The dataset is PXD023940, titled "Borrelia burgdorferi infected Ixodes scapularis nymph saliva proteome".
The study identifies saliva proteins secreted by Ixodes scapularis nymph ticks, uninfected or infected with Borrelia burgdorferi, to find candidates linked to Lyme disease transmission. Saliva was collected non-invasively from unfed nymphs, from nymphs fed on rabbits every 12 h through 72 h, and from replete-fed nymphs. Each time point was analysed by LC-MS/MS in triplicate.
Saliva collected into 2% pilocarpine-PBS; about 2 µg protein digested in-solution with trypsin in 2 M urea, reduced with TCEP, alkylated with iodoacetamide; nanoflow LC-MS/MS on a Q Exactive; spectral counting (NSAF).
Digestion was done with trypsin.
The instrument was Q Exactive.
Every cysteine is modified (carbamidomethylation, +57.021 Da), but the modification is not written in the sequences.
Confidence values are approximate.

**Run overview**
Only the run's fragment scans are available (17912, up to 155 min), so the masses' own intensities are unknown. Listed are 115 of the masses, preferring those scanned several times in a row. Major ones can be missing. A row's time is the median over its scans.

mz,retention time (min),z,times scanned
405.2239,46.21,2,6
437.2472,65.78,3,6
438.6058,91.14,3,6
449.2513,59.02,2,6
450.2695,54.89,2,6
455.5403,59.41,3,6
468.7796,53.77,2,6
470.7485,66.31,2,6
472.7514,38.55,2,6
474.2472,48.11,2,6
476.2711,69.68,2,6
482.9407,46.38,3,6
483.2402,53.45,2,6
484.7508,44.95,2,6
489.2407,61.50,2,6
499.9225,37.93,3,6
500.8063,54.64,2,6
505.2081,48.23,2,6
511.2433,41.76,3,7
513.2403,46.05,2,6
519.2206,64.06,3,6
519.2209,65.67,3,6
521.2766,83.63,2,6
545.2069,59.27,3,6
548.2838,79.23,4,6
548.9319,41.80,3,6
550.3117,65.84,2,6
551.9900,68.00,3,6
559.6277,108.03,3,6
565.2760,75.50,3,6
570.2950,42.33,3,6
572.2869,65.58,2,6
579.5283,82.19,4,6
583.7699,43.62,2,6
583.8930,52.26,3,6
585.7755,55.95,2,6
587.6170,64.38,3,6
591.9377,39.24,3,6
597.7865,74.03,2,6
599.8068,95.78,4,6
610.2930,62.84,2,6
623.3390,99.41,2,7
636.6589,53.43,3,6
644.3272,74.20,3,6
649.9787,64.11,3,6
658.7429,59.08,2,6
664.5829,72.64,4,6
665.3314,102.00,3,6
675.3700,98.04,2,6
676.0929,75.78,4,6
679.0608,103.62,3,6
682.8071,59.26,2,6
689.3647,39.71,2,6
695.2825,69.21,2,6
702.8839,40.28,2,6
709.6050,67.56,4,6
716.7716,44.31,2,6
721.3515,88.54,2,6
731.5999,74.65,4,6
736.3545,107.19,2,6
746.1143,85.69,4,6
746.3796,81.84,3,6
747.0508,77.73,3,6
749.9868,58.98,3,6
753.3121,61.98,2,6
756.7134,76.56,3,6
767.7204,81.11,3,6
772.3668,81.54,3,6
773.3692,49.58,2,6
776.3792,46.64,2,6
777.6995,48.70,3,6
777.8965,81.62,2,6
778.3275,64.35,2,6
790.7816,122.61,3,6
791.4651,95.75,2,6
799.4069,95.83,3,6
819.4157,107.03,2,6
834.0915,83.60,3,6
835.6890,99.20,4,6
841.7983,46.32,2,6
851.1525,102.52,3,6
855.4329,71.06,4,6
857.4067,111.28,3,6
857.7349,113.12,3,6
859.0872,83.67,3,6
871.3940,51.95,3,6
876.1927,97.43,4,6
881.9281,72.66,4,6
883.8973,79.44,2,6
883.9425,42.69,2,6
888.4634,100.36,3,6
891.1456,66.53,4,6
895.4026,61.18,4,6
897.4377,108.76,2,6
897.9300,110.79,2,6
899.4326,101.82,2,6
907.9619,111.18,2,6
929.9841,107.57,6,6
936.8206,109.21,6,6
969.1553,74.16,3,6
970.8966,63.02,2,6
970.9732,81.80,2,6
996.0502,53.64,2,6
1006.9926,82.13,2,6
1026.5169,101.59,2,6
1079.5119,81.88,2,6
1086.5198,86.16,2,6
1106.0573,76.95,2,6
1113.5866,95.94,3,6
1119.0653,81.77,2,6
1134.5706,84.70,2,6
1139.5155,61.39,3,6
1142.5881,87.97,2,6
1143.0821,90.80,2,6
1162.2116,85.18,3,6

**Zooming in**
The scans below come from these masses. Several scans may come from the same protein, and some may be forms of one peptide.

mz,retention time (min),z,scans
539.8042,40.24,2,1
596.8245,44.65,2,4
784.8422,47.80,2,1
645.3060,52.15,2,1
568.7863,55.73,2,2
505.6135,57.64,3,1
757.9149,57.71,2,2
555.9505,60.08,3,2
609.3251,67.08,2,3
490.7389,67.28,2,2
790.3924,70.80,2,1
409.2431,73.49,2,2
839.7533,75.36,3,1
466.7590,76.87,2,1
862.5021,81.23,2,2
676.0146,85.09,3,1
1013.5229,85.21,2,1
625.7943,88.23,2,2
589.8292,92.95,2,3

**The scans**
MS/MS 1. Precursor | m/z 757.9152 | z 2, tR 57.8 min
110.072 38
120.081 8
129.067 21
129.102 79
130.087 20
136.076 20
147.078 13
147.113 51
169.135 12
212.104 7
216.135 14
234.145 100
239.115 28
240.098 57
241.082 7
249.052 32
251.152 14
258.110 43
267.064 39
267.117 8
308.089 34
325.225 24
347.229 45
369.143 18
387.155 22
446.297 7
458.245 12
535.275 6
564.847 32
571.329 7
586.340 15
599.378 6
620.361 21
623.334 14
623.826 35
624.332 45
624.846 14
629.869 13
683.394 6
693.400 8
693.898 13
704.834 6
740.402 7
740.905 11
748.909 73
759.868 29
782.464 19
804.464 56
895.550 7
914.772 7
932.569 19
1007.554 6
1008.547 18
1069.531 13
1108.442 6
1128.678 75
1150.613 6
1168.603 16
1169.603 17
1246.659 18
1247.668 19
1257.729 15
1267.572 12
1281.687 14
Best match: EQEPVKPNFVISK
P(correct): 99%
Source protein: Putative troponin t skeletal muscle (A0A4D5RFN0)
Peak identities: 147.113 is y1 +K | 234.145 is y2 +S | 347.229 is y3 +I | 446.297 is y4 +V | 804.464 is y7 +PNF | 932.569 is y8 +K | 1128.678 is y10 +PV | 564.847 is y10^2 | 1257.729 is y11 +E | 693.400 is y12^2 +Q | 258.110 is b2 +EQ | 387.155 is b3 +E | 1069.531 is b9 | 535.275 is b9^2 | 1168.603 is b10 +V | 1281.687 is b11 +I | 129.102 is y1-H2O | 130.087 is y1-NH3 | 216.135 is y2-H2O | 620.361 is y11-H2O^2 | 240.098 is b2-H2O | 241.082 is b2-NH3 | 369.143 is b3-H2O | 748.909 is precursor-H2O^2 | 212.104 is internal-PN | 325.225 is internal-PVK | 571.329 is internal-PNFVI | 683.394 is internal-PVKPNF | 120.081 is imm(F) | 693.898 is y12^2 iso1 | 1169.603 is b10 iso1

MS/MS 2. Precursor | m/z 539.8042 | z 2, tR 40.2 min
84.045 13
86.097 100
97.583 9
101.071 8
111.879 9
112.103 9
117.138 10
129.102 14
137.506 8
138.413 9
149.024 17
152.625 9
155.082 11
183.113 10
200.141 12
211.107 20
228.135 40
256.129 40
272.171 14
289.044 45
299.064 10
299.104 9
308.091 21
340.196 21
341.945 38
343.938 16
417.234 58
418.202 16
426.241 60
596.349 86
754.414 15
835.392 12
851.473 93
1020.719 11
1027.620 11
Best match: INPGTPVQPR
P(correct): 90%
Source protein: Putative ras-related protein rab-1a (A0A4D5RBA2)
Peak identities: 272.171 is y2 +PR | 596.349 is y5 +PVQ | 754.414 is y7 +GT | 851.473 is y8 +P | 426.241 is y8^2 | 228.135 is b2 +IN | 340.196 is y6-H2O^2 | 417.234 is y8-H2O^2 | 211.107 is b2-NH3 | 200.141 is a2 | 155.082 is internal-PG | 256.129 is internal-PGT | 84.045 is imm(Q-NH3) | 86.097 is imm(L/I) | 101.071 is imm(Q)

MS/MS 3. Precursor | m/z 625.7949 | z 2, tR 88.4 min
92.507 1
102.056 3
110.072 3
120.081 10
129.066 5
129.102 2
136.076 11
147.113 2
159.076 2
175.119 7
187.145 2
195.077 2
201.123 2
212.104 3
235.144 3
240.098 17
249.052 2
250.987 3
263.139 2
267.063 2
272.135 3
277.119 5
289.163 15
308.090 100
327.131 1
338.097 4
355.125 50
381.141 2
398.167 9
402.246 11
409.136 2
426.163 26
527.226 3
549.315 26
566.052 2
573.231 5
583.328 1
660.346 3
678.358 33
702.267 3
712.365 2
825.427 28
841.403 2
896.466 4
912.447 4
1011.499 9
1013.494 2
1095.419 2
Best match: (-17.03)-QQDAFEFINR
P(correct): 99%
Source protein: Putative serine proteinase inhibitor (A0A4D5RKV1)
Peak identities: 175.119 is y1 +R | 289.163 is y2 +N | 402.246 is y3 +I | 549.315 is y4 +F | 678.358 is y5 +E | 825.427 is y6 +F | 896.466 is y7 +A | 1011.499 is y8 +D | 240.098 is b2 +(-17.03)-QQ | 355.125 is b3 +D | 426.163 is b4 +A | 573.231 is b5 +F | 702.267 is b6 +E | 272.135 is y2-NH3 | 660.346 is y5-H2O | 338.097 is b3-NH3 | 409.136 is b4-NH3 | 212.104 is a2 | 327.131 is a3 | 398.167 is a4 | 277.119 is internal-FE | 102.056 is imm(E) | 120.081 is imm(F)

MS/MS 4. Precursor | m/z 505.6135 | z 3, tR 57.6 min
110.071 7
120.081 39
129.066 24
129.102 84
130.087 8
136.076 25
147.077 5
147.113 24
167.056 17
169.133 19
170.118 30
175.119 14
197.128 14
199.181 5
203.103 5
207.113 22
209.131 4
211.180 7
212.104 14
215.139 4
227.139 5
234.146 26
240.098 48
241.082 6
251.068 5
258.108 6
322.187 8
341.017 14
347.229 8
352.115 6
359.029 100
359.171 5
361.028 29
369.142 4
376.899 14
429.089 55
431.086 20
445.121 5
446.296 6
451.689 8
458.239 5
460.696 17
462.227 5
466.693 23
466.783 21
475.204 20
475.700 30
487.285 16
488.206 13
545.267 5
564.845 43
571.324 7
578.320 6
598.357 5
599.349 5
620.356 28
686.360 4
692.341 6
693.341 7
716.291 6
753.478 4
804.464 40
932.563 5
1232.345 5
The same neutral mass as scan 1, in a different charge state and at about the same time. Recurring here: scan 1's b2, y1, y2, y3, y4, y7, y8 and y10^2.
Best match: EQEPVKPNFVISK
P(correct): 99%
Source protein: Putative troponin t skeletal muscle (A0A4D5RFN0)
Peak identities: 147.113 is y1 +K | 234.146 is y2 +S | 347.229 is y3 +I | 446.296 is y4 +V | 804.464 is y7 +PNF | 932.563 is y8 +K | 466.783 is y8^2 | 564.845 is y10^2 +PV | 376.899 is y10^3 | 258.108 is b2 +EQ | 129.102 is y1-H2O | 130.087 is y1-NH3 | 215.139 is y4-NH3^2 | 620.356 is y11-H2O^2 | 240.098 is b2-H2O | 241.082 is b2-NH3 | 369.142 is b3-H2O | 359.171 is internal-PNF | 458.239 is internal-PNFV | 571.324 is internal-PNFVI | 120.081 is imm(F)

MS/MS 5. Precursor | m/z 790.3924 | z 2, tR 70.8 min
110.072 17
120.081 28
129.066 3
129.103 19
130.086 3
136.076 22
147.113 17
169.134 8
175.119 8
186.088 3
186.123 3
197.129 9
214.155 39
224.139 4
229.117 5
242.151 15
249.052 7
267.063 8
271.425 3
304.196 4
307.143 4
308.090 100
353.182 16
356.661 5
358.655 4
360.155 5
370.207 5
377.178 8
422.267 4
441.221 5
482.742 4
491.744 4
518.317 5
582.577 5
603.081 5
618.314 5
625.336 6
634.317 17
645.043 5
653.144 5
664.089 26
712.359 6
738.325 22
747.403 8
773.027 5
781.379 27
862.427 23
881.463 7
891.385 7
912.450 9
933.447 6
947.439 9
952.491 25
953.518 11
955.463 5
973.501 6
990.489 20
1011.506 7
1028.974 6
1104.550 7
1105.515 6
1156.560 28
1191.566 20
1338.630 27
Best match: QIFSNGADLSGISDR
P(correct): 99%
Source protein: Putative serine proteinase inhibitor (A0A4D5RKV1)
Peak identities: 175.119 is y1 +R | 377.178 is y3 +SD | 634.317 is y6 +SGI | 747.403 is y7 +L | 862.427 is y8 +D | 990.489 is y10 +GA | 1191.566 is y12 +SN | 1338.630 is y13 +F | 242.151 is b2 +QI | 360.155 is y3-NH3 | 224.139 is b2-H2O | 214.155 is a2 | 781.379 is precursor-H2O^2 | 120.081 is imm(F)

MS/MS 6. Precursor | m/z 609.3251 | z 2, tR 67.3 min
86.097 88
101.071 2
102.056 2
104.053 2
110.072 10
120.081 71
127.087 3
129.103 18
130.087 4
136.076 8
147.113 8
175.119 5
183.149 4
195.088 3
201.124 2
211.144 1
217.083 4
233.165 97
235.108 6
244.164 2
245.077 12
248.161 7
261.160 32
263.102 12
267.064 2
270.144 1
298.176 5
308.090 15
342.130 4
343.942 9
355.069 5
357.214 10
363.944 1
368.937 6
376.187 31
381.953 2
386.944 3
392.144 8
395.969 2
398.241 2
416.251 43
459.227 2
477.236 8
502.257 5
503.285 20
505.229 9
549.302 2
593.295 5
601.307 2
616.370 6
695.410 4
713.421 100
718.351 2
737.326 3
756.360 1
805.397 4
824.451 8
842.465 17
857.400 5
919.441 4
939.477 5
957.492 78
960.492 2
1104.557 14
Best match: LFDEPLSPATK
P(correct): 99%
Source protein: Putative serine proteinase inhibitor (A0A4D5RKV1)
Peak identities: 147.113 is y1 +K | 248.161 is y2 +T | 416.251 is y4 +PA | 503.285 is y5 +S | 616.370 is y6 +L | 713.421 is y7 +P | 357.214 is y7^2 | 842.465 is y8 +E | 957.492 is y9 +D | 1104.557 is y10 +F | 261.160 is b2 +LF | 376.187 is b3 +D | 505.229 is b4 +E | 129.103 is y1-H2O | 130.087 is y1-NH3 | 398.241 is y4-H2O | 695.410 is y7-H2O | 824.451 is y8-H2O | 939.477 is y9-H2O | 233.165 is a2 | 477.236 is a4 | 183.149 is internal-PL-CO | 201.124 is internal-LS | 211.144 is internal-PL | 217.083 is internal-DE-CO | 235.108 is internal-FD-CO | 245.077 is internal-DE | 263.102 is internal-FD | 270.144 is internal-PAT | 298.176 is internal-PLS | 342.130 is internal-DEP | 392.144 is internal-FDE | 86.097 is imm(L/I) | 102.056 is imm(E) | 120.081 is imm(F)

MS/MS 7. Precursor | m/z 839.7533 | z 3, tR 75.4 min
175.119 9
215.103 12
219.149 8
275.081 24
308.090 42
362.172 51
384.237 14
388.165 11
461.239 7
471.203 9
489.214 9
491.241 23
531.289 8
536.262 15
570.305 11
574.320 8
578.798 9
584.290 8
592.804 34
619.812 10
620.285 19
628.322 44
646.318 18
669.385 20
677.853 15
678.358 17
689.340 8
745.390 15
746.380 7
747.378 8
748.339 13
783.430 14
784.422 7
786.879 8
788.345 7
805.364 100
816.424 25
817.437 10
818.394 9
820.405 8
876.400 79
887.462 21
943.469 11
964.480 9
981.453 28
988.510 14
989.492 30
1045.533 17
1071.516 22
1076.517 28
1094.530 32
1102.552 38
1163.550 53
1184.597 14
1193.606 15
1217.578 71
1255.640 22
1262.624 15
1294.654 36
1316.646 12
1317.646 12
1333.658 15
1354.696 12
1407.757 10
Best match: RQVWVNCQLAVSSLAGQEGCVR
P(correct): 75%
Other candidates: another sequence or form [25%]
Peak identities: 175.119 is y1 +R | 491.241 is y4 +GCV | 620.285 is y5 +E | 748.339 is y6 +Q | 805.364 is y7 +G | 876.400 is y8 +A | 989.492 is y9 +L | 1076.517 is y10 +S | 1163.550 is y11 +S | 1262.624 is y12 +V | 1333.658 is y13 +A | 384.237 is b3 +RQV | 669.385 is b5 +WV | 783.430 is b6 +N | 943.469 is b7 +C | 1071.516 is b8 +Q | 536.262 is b8^2 | 1184.597 is b9 +L | 592.804 is b9^2 | 1255.640 is b10 +A | 628.322 is b10^2 | 1354.696 is b11 +V | 677.853 is b11^2 | 788.345 is y7-NH3 | 584.290 is b9-NH3^2 | 619.812 is b10-NH3^2 | 275.081 is internal-NC | 678.358 is b11^2 iso1

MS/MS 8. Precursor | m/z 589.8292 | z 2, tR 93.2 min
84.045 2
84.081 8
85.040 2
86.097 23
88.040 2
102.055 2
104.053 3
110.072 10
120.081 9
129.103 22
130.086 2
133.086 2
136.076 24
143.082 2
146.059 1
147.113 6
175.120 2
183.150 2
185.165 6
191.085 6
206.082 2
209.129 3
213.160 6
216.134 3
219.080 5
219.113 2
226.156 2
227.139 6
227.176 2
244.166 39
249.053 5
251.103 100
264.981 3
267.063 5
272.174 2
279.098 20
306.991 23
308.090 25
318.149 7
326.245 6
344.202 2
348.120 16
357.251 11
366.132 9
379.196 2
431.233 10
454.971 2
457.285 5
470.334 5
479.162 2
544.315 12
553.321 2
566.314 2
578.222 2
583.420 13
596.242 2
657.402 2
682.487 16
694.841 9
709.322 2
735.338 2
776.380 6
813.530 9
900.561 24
Best match: DYSMVILLPK
P(correct): 99%
Source protein: Putative serine proteinase inhibitor (A0A4D5RKV1)
Peak identities: 147.113 is y1 +K | 244.166 is y2 +P | 357.251 is y3 +L | 470.334 is y4 +L | 583.420 is y5 +I | 682.487 is y6 +V | 813.530 is y7 +M | 900.561 is y8 +S | 279.098 is b2 +DY | 366.132 is b3 +S | 596.242 is b5 +MV | 709.322 is b6 +I | 129.103 is y1-H2O | 130.086 is y1-NH3 | 226.156 is y2-H2O | 227.139 is y2-NH3 | 348.120 is b3-H2O | 479.162 is b4-H2O | 88.040 is a1 | 251.103 is a2 | 185.165 is internal-VI-CO | 191.085 is internal-SM-CO | 213.160 is internal-VI | 219.080 is internal-SM | 227.176 is internal-IL | 318.149 is internal-SMV | 326.245 is internal-VIL | 344.202 is internal-MVI | 431.233 is internal-SMVI | 457.285 is internal-MVIL | 84.081 is imm(K-NH3) | 86.097 is imm(L/I) | 104.053 is imm(M) | 136.076 is imm(Y)

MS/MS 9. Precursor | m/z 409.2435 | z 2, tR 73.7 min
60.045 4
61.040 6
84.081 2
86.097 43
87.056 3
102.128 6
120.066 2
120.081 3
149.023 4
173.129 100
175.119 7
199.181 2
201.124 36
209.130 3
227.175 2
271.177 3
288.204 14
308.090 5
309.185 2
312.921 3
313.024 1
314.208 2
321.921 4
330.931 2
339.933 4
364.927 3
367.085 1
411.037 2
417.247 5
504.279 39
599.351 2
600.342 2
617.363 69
Best match: SLLSELR
P(correct): 25%
Other candidates: SILSEIR [25%]; SILSELR [25%]; LSLSELR [20%]
Source protein: Putative serine proteinase inhibitor (A0A4D5RKV1), if the peptide is right
Peak identities (best match): 175.119 is y1 +R | 288.204 is y2 +L | 417.247 is y3 +E | 504.279 is y4 +S | 617.363 is y5 +L | 309.185 is y5^2 | 201.124 is b2 +SL | 314.208 is b3 +L | 271.177 is y2-NH3 | 599.351 is y5-H2O | 600.342 is y5-NH3 | 60.045 is a1 | 173.129 is a2 | 199.181 is internal-LL-CO | 227.175 is internal-LL | 86.097 is imm(L/I)

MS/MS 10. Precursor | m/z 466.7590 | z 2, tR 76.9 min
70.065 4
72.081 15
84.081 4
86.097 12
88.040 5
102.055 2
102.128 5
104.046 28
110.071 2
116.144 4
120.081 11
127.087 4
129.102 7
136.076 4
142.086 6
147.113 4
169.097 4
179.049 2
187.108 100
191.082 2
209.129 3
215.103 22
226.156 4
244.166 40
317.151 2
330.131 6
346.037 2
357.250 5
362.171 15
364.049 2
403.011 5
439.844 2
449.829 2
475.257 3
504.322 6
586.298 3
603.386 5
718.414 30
Best match: DVDVFLPK
P(correct): 99%
Source protein: Putative serine proteinase inhibitor (A0A4D5RKV1)
Peak identities: 147.113 is y1 +K | 244.166 is y2 +P | 357.250 is y3 +L | 504.322 is y4 +F | 603.386 is y5 +V | 718.414 is y6 +D | 215.103 is b2 +DV | 330.131 is b3 +D | 129.102 is y1-H2O | 226.156 is y2-H2O | 88.040 is a1 | 187.108 is a2 | 362.171 is internal-DVF | 475.257 is internal-DVFL | 70.065 is imm(P) | 72.081 is imm(V) | 84.081 is imm(K-NH3) | 86.097 is imm(L/I) | 120.081 is imm(F)

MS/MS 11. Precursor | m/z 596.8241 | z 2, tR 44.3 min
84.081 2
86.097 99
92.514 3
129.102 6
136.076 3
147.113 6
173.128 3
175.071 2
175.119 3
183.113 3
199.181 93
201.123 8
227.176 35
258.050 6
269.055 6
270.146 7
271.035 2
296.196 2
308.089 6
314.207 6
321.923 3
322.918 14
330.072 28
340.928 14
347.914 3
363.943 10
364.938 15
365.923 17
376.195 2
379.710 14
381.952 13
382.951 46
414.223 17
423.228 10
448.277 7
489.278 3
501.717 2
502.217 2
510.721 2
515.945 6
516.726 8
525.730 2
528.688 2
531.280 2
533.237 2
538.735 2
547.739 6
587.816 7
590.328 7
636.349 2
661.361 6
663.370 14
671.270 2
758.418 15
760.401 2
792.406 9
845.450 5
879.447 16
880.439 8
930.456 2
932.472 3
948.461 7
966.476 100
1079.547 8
Best match: LLSSESQSTLK
P(correct): 99%
Source protein: Putative serine proteinase inhibitor (A0A4D5RKV1)
Peak identities: 147.113 is y1 +K | 448.277 is y4 +STL | 663.370 is y6 +SQ | 792.406 is y7 +E | 879.447 is y8 +S | 966.476 is y9 +S | 1079.547 is y10 +L | 227.176 is b2 +LL | 314.207 is b3 +S | 129.102 is y1-H2O | 948.461 is y9-H2O | 531.280 is y10-H2O^2 | 296.196 is b3-H2O | 199.181 is a2 | 587.816 is precursor-H2O^2 | 173.128 is internal-LS-CO | 175.071 is internal-SS | 183.113 is internal-LS-H2O | 201.123 is internal-LS | 84.081 is imm(K-NH3) | 86.097 is imm(L/I)

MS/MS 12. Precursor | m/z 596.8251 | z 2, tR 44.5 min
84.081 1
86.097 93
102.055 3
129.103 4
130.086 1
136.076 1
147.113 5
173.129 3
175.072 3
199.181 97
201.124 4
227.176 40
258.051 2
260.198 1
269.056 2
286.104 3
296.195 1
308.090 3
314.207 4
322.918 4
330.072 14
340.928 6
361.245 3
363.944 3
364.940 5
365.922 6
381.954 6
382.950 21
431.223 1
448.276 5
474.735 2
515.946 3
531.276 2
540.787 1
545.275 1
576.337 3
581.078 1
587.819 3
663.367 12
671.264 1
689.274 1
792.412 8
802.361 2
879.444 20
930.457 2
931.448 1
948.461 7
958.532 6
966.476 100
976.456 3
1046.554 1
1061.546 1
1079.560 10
Same precursor as scan 11 and at about the same time. Recurring here: scan 11's b3, y1, y4, y6, y7, y8, y9 and y10.
Best match: LLSSESQSTLK
P(correct): 99%
Source protein: Putative serine proteinase inhibitor (A0A4D5RKV1)
Peak identities: 147.113 is y1 +K | 260.198 is y2 +L | 361.245 is y3 +T | 448.276 is y4 +S | 576.337 is y5 +Q | 663.367 is y6 +S | 792.412 is y7 +E | 879.444 is y8 +S | 966.476 is y9 +S | 1079.560 is y10 +L | 227.176 is b2 +LL | 314.207 is b3 +S | 129.103 is y1-H2O | 130.086 is y1-NH3 | 431.223 is y8-H2O^2 | 948.461 is y9-H2O | 474.735 is y9-H2O^2 | 1061.546 is y10-H2O | 531.276 is y10-H2O^2 | 296.195 is b3-H2O | 199.181 is a2 | 587.819 is precursor-H2O^2 | 173.129 is internal-LS-CO | 175.072 is internal-SS | 201.124 is internal-LS | 84.081 is imm(K-NH3) | 86.097 is imm(L/I) | 102.055 is imm(E)

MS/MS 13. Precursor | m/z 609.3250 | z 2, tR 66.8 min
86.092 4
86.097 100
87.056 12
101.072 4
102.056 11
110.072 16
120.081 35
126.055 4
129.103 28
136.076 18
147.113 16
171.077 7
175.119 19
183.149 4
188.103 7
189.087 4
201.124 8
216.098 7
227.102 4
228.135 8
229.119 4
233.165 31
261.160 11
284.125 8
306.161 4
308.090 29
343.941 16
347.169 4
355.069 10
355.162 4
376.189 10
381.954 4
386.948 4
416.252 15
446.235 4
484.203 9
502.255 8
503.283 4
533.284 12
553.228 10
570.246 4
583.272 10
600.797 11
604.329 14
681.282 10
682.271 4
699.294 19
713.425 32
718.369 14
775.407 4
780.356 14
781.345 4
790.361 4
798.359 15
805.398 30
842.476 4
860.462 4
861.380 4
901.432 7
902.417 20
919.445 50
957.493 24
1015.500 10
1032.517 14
Same precursor as scan 6. Recurring here: scan 6's b2, b3, y1, y4, y5, y7, y8 and y9.
Best match: LFDEPLSPATK
P(correct): 99%
Source protein: Putative serine proteinase inhibitor (A0A4D5RKV1)
Peak identities: 147.113 is y1 +K | 416.252 is y4 +PAT | 503.283 is y5 +S | 713.425 is y7 +PL | 842.476 is y8 +E | 957.493 is y9 +D | 261.160 is b2 +LF | 376.189 is b3 +D | 129.103 is y1-H2O | 233.165 is a2 | 86.097 is imm(L/I) | 102.056 is imm(E) | 120.081 is imm(F)

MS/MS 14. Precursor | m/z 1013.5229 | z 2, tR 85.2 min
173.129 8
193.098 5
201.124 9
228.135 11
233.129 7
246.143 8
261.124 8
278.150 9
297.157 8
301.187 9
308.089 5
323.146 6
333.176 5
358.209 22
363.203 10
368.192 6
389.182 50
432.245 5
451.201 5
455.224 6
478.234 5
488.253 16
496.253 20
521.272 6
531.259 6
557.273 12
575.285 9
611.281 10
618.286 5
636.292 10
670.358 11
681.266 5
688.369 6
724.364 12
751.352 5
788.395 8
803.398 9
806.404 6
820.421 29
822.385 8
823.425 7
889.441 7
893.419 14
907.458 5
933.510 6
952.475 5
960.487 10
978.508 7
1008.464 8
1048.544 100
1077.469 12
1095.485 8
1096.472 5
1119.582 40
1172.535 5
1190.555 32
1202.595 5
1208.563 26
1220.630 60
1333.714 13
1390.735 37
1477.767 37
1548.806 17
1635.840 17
Best match: GLGYSASGLTAPQVLDSYAR
P(correct): 90%
Source protein: Putative serine proteinase inhibitor (A0A4D5RKV1)
Peak identities: 496.253 is y4 | 611.281 is y5 +D | 724.364 is y6 +L | 1048.544 is y9 +PQV | 1119.582 is y10 +A | 1220.630 is y11 +T | 1333.714 is y12 +L | 1390.735 is y13 +G | 1477.767 is y14 +S | 1548.806 is y15 +A | 1635.840 is y16 +S | 228.135 is b3 +GLG | 478.234 is b5 +YS | 806.404 is b9 | 907.458 is b10 +T | 531.259 is b6-H2O | 618.286 is b7-H2O | 788.395 is b9-H2O | 889.441 is b10-H2O | 960.487 is b11-H2O | 297.157 is internal-APQ

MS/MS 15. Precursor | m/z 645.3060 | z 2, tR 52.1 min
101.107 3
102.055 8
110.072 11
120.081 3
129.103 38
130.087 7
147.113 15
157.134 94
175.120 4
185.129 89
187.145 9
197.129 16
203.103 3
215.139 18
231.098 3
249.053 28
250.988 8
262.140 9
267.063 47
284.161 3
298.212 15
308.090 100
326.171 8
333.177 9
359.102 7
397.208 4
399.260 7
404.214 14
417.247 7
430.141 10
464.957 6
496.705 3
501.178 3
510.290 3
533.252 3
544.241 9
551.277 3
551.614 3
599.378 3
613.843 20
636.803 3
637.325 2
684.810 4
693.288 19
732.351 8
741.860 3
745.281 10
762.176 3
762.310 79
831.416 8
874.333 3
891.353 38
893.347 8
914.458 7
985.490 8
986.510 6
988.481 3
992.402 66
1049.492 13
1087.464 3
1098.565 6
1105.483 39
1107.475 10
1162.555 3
Best match: none found

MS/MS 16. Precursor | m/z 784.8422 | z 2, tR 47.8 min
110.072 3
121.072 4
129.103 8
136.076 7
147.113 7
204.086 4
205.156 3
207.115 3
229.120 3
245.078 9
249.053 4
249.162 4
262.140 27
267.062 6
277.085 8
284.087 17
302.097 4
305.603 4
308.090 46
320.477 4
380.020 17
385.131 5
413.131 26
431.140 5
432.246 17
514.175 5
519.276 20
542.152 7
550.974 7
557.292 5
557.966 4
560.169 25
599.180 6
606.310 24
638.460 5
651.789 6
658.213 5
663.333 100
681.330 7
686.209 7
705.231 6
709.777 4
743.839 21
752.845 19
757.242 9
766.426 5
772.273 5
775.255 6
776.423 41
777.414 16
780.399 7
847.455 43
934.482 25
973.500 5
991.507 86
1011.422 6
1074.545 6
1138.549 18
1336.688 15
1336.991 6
Best match: EGDEM(+15.99)GSALGSSGLDK
P(correct): 99%
Source protein: Putative troponin t skeletal muscle (A0A4D5RFN0)
Peak identities: 147.113 is y1 +K | 262.140 is y2 +D | 432.246 is y4 +GL | 519.276 is y5 +S | 606.310 is y6 +S | 663.333 is y7 +G | 776.423 is y8 +L | 847.455 is y9 +A | 934.482 is y10 +S | 991.507 is y11 +G | 1138.549 is y12 +M(+15.99) | 302.097 is b3 +EGD | 431.140 is b4 +E | 129.103 is y1-H2O | 973.500 is y11-H2O | 1074.545 is y12-CH4SO | 284.087 is b3-H2O | 413.131 is b4-H2O | 514.175 is b5-CH4SO | 560.169 is b5-H2O | 775.255 is b8-H2O | 752.845 is precursor-CH4SO^2 | 229.120 is internal-LD | 245.078 is internal-DE | 277.085 is internal-EM(+15.99)

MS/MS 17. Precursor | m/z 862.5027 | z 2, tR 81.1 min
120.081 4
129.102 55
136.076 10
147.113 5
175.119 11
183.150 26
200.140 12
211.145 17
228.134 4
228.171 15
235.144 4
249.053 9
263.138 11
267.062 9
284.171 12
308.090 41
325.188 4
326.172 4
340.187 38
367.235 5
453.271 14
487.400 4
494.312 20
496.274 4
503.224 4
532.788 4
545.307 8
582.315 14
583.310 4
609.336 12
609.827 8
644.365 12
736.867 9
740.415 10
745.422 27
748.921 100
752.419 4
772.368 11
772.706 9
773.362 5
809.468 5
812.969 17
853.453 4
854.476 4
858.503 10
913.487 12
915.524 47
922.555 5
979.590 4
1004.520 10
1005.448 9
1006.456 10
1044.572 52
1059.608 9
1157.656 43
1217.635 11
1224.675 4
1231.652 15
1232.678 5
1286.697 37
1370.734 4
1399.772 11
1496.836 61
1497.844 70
Best match: VKPLEIEGLTVEQLR
P(correct): 99%
Source protein: Putative troponin t skeletal muscle (A0A4D5RFN0)
Peak identities: 175.119 is y1 +R | 545.307 is y4 +EQL | 745.422 is y6 +TV | 858.503 is y7 +L | 915.524 is y8 +G | 1044.572 is y9 +E | 1157.656 is y10 +I | 1286.697 is y11 +E | 1399.772 is y12 +L | 1496.836 is y13 +P | 748.921 is y13^2 | 812.969 is y14^2 +K | 228.171 is b2 +VK | 809.468 is b7 | 979.590 is b9 +GL | 740.415 is y13-NH3^2 | 211.145 is b2-NH3 | 340.187 is internal-PLE | 453.271 is internal-PLEI | 582.315 is internal-PLEIE | 1497.844 is y13 iso1

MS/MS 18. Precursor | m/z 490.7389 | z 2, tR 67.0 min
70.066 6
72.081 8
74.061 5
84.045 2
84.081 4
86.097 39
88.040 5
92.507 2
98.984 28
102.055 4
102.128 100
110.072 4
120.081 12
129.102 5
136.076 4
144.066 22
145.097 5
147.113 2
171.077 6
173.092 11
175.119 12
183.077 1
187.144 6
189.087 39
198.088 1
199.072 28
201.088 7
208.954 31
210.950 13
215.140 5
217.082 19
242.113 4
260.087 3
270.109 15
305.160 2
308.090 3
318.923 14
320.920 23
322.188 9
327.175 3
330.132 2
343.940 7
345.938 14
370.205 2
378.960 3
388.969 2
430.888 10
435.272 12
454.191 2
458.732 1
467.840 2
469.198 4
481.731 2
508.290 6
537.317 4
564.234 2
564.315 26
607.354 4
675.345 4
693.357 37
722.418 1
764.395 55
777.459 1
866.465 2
Best match: DTAEELFR
P(correct): 99%
Source protein: Putative serine proteinase inhibitor (A0A4D5RKV1)
Peak identities: 175.119 is y1 +R | 322.188 is y2 +F | 435.272 is y3 +L | 564.315 is y4 +E | 693.357 is y5 +E | 764.395 is y6 +A | 217.082 is b2 +DT | 305.160 is y2-NH3 | 675.345 is y5-H2O | 199.072 is b2-H2O | 270.109 is b3-H2O | 88.040 is a1 | 189.087 is a2 | 481.731 is precursor-H2O^2 | 145.097 is internal-TA-CO | 173.092 is internal-TA | 183.077 is internal-AE-H2O | 201.088 is internal-AE | 330.132 is internal-AEE | 74.061 is imm(T) | 84.045 is imm(E-H2O) | 86.097 is imm(L/I) | 102.055 is imm(E) | 120.081 is imm(F)

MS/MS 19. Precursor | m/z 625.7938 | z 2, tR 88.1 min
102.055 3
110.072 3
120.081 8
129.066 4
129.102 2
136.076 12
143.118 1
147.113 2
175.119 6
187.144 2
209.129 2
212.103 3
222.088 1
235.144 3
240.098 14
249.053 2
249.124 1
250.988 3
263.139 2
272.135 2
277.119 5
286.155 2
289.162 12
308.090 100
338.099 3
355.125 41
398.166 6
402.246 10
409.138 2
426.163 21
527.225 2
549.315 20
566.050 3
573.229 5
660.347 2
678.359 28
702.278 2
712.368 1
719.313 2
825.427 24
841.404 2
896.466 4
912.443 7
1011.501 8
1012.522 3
Same precursor as scan 3 and at about the same time. Shared peaks include that scan's b6, y1, y2, y3, y4, y5, y6 and y7.
Best match: (-17.03)-QQDAFEFINR
P(correct): 99%
Source protein: Putative serine proteinase inhibitor (A0A4D5RKV1)
Peak identities: 175.119 is y1 +R | 289.162 is y2 +N | 402.246 is y3 +I | 549.315 is y4 +F | 678.359 is y5 +E | 825.427 is y6 +F | 896.466 is y7 +A | 240.098 is b2 +(-17.03)-QQ | 355.125 is b3 +D | 426.163 is b4 +A | 573.229 is b5 +F | 702.278 is b6 +E | 272.135 is y2-NH3 | 660.347 is y5-H2O | 222.088 is b2-H2O | 338.099 is b3-NH3 | 409.138 is b4-NH3 | 212.103 is a2 | 398.166 is a4 | 249.124 is internal-FE-CO | 277.119 is internal-FE | 102.055 is imm(E) | 120.081 is imm(F)

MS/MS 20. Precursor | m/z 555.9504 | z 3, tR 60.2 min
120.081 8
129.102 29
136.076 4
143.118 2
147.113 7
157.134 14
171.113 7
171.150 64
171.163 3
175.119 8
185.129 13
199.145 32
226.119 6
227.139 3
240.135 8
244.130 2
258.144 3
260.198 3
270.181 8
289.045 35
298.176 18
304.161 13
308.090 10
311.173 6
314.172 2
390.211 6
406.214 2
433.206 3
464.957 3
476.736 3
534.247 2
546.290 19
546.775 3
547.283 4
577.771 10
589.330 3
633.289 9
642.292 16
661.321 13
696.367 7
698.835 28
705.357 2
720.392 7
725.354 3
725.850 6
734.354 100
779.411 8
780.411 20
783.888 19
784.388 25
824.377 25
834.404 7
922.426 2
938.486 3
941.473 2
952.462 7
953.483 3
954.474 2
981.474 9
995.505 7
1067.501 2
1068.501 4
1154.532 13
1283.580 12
Best match: VVALESDKYDLEER
P(correct): 99%
Source protein: Putative troponin t skeletal muscle (A0A4D5RFN0)
Peak identities: 175.119 is y1 +R | 304.161 is y2 +E | 433.206 is y3 +E | 546.290 is y4 +L | 661.321 is y5 +D | 824.377 is y6 +Y | 476.736 is y7^2 +K | 1067.501 is y8 +D | 1154.532 is y9 +S | 577.771 is y9^2 | 1283.580 is y10 +E | 642.292 is y10^2 | 698.835 is y11^2 +L | 734.354 is y12^2 +A | 783.888 is y13^2 +V | 199.145 is b2 +VV | 270.181 is b3 +A | 633.289 is y10-H2O^2 | 725.354 is y12-H2O^2 | 171.150 is a2 | 143.118 is internal-VA-CO | 157.134 is internal-AL-CO | 171.113 is internal-VA | 185.129 is internal-AL | 244.130 is internal-DK | 314.172 is internal-ALE | 136.076 is imm(Y) | 784.388 is y13^2 iso1

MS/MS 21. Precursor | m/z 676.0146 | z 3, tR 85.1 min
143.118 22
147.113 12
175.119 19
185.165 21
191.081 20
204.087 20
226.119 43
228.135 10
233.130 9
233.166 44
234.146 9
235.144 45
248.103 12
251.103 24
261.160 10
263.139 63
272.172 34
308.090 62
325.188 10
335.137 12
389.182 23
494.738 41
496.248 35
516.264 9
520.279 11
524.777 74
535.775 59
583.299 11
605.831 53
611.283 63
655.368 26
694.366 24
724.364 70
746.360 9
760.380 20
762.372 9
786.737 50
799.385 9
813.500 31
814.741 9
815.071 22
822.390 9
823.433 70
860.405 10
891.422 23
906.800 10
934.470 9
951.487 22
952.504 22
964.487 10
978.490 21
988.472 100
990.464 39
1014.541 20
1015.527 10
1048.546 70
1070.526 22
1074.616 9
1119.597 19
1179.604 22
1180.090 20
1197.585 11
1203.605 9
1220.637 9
Same neutral mass as scan 14, at another charge and at about the same time. Recurring here: scan 14's b3, y4, y5, y6, y9, y10 and y11.
Best match: GLGYSASGLTAPQVLDSYAR
P(correct): 99%
Source protein: Putative serine proteinase inhibitor (A0A4D5RKV1)
Peak identities: 175.119 is y1 +R | 496.248 is y4 +SYA | 611.283 is y5 +D | 724.364 is y6 +L | 823.433 is y7 +V | 951.487 is y8 +Q | 1048.546 is y9 +P | 524.777 is y9^2 | 1119.597 is y10 +A | 1220.637 is y11 +T | 228.135 is b3 +GLG | 978.490 is b11 | 1203.605 is b13 +PQ | 934.470 is y8-NH3 | 516.264 is y9-NH3^2 | 143.118 is a2 | 325.188 is internal-PQV

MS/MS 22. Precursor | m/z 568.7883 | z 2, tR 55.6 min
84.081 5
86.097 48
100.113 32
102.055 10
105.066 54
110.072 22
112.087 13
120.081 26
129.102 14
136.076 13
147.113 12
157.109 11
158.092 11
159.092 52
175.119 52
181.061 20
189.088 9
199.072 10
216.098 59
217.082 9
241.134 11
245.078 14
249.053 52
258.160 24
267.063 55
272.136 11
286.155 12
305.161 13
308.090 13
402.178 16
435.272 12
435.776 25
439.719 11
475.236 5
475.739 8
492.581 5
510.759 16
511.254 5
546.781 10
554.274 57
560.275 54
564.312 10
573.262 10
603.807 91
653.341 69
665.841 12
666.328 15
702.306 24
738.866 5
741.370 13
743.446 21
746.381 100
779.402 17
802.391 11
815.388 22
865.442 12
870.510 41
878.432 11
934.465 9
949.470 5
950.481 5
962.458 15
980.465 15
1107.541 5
Relative to scan 18, this peptide measures about 156.10 Da heavier. Recurring here: that scan's y1, y3 and y4.
Best match: RDTAEELFR
P(correct): 99%
Source protein: Putative serine proteinase inhibitor (A0A4D5RKV1)
Peak identities: 175.119 is y1 +R | 435.272 is y3 +LF | 564.312 is y4 +E | 865.442 is y7 +TAE | 980.465 is y8 +D | 272.136 is b2 +RD | 573.262 is b5 +TAE | 702.306 is b6 +E | 815.388 is b7 +L | 962.458 is b8 +F | 157.109 is y1-H2O | 158.092 is y1-NH3 | 305.161 is y2-NH3 | 746.381 is y6-H2O | 934.465 is a8 | 560.275 is precursor-NH3^2 | 86.097 is imm(L/I) | 102.055 is imm(E) | 112.087 is imm(R-NH3) | 120.081 is imm(F)

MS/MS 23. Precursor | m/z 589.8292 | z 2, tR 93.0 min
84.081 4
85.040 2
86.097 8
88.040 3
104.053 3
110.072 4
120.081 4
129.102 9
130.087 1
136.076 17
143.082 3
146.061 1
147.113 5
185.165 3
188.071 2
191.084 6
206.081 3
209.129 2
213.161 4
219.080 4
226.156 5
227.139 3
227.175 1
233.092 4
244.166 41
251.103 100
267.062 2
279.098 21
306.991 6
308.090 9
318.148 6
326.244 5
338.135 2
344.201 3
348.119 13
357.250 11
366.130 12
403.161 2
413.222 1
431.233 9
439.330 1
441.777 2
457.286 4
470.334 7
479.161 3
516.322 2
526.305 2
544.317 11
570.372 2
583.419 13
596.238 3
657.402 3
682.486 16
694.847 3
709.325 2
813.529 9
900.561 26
Same precursor as scan 8 and at about the same time. Shared peaks include scan 8's y1, y2, y3, y4, y5, y6, y7 and y8.
Best match: DYSMVILLPK
P(correct): 99%
Source protein: Putative serine proteinase inhibitor (A0A4D5RKV1)
Peak identities: 147.113 is y1 +K | 244.166 is y2 +P | 357.250 is y3 +L | 470.334 is y4 +L | 583.419 is y5 +I | 682.486 is y6 +V | 813.529 is y7 +M | 900.561 is y8 +S | 279.098 is b2 +DY | 366.130 is b3 +S | 596.238 is b5 +MV | 709.325 is b6 +I | 129.102 is y1-H2O | 130.087 is y1-NH3 | 226.156 is y2-H2O | 227.139 is y2-NH3 | 441.777 is y8-H2O^2 | 348.119 is b3-H2O | 479.161 is b4-H2O | 88.040 is a1 | 251.103 is a2 | 338.135 is a3 | 185.165 is internal-VI-CO | 191.084 is internal-SM-CO | 213.161 is internal-VI | 219.080 is internal-SM | 227.175 is internal-IL | 318.148 is internal-SMV | 326.244 is internal-VIL | 344.201 is internal-MVI | 431.233 is internal-SMVI | 439.330 is internal-VILL | 457.286 is internal-MVIL | 84.081 is imm(K-NH3) | 86.097 is imm(L/I) | 104.053 is imm(M) | 136.076 is imm(Y)

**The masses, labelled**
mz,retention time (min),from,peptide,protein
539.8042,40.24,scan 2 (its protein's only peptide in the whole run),INPGTPVQPR,Putative ras-related protein rab-1a (A0A4D5RBA2) (rests on one peptide)
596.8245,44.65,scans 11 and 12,LLSSESQSTLK,Putative serine proteinase inhibitor (A0A4D5RKV1)
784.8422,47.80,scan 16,EGDEM(+15.99)GSALGSSGLDK,Putative troponin t skeletal muscle (A0A4D5RFN0)
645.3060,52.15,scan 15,unknown,-
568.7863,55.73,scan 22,RDTAEELFR,Putative serine proteinase inhibitor (A0A4D5RKV1)
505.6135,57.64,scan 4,EQEPVKPNFVISK,Putative troponin t skeletal muscle (A0A4D5RFN0)
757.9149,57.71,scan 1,EQEPVKPNFVISK,Putative troponin t skeletal muscle (A0A4D5RFN0)
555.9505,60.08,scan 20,VVALESDKYDLEER,Putative troponin t skeletal muscle (A0A4D5RFN0)
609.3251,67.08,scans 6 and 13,LFDEPLSPATK,Putative serine proteinase inhibitor (A0A4D5RKV1)
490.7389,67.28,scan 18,DTAEELFR,Putative serine proteinase inhibitor (A0A4D5RKV1)
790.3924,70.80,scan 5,QIFSNGADLSGISDR,Putative serine proteinase inhibitor (A0A4D5RKV1)
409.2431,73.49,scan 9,SLLSELR (only a guess),"Putative serine proteinase inhibitor (A0A4D5RKV1), if the peptide is right"
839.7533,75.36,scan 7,RQVWVNCQLAVSSLAGQEGCVR (uncertain),-
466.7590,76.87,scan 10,DVDVFLPK,Putative serine proteinase inhibitor (A0A4D5RKV1)
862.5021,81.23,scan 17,VKPLEIEGLTVEQLR,Putative troponin t skeletal muscle (A0A4D5RFN0)
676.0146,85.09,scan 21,GLGYSASGLTAPQVLDSYAR,Putative serine proteinase inhibitor (A0A4D5RKV1)
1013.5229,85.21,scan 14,GLGYSASGLTAPQVLDSYAR,Putative serine proteinase inhibitor (A0A4D5RKV1)
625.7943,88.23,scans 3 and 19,(-17.03)-QQDAFEFINR,Putative serine proteinase inhibitor (A0A4D5RKV1)
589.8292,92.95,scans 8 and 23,DYSMVILLPK,Putative serine proteinase inhibitor (A0A4D5RKV1)

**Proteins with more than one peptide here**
- Scans 1, 4, 16, 17 and 20: 4 peptides of Putative troponin t skeletal muscle (A0A4D5RFN0). These scans cover residues 110-122, 124-139, 169-183 and 193-206 of its 393 residues.
- Scans 3, 5, 6, 8, 10, 11, 12, 13, 14, 18, 19, 21, 22 and 23: 9 peptides of Putative serine proteinase inhibitor (A0A4D5RKV1). These scans cover residues 131-159, 164-174, 212-221, 234-244, 311-320, 348-355 and 375-389 of its 456 residues. Scan 9 may belong here too.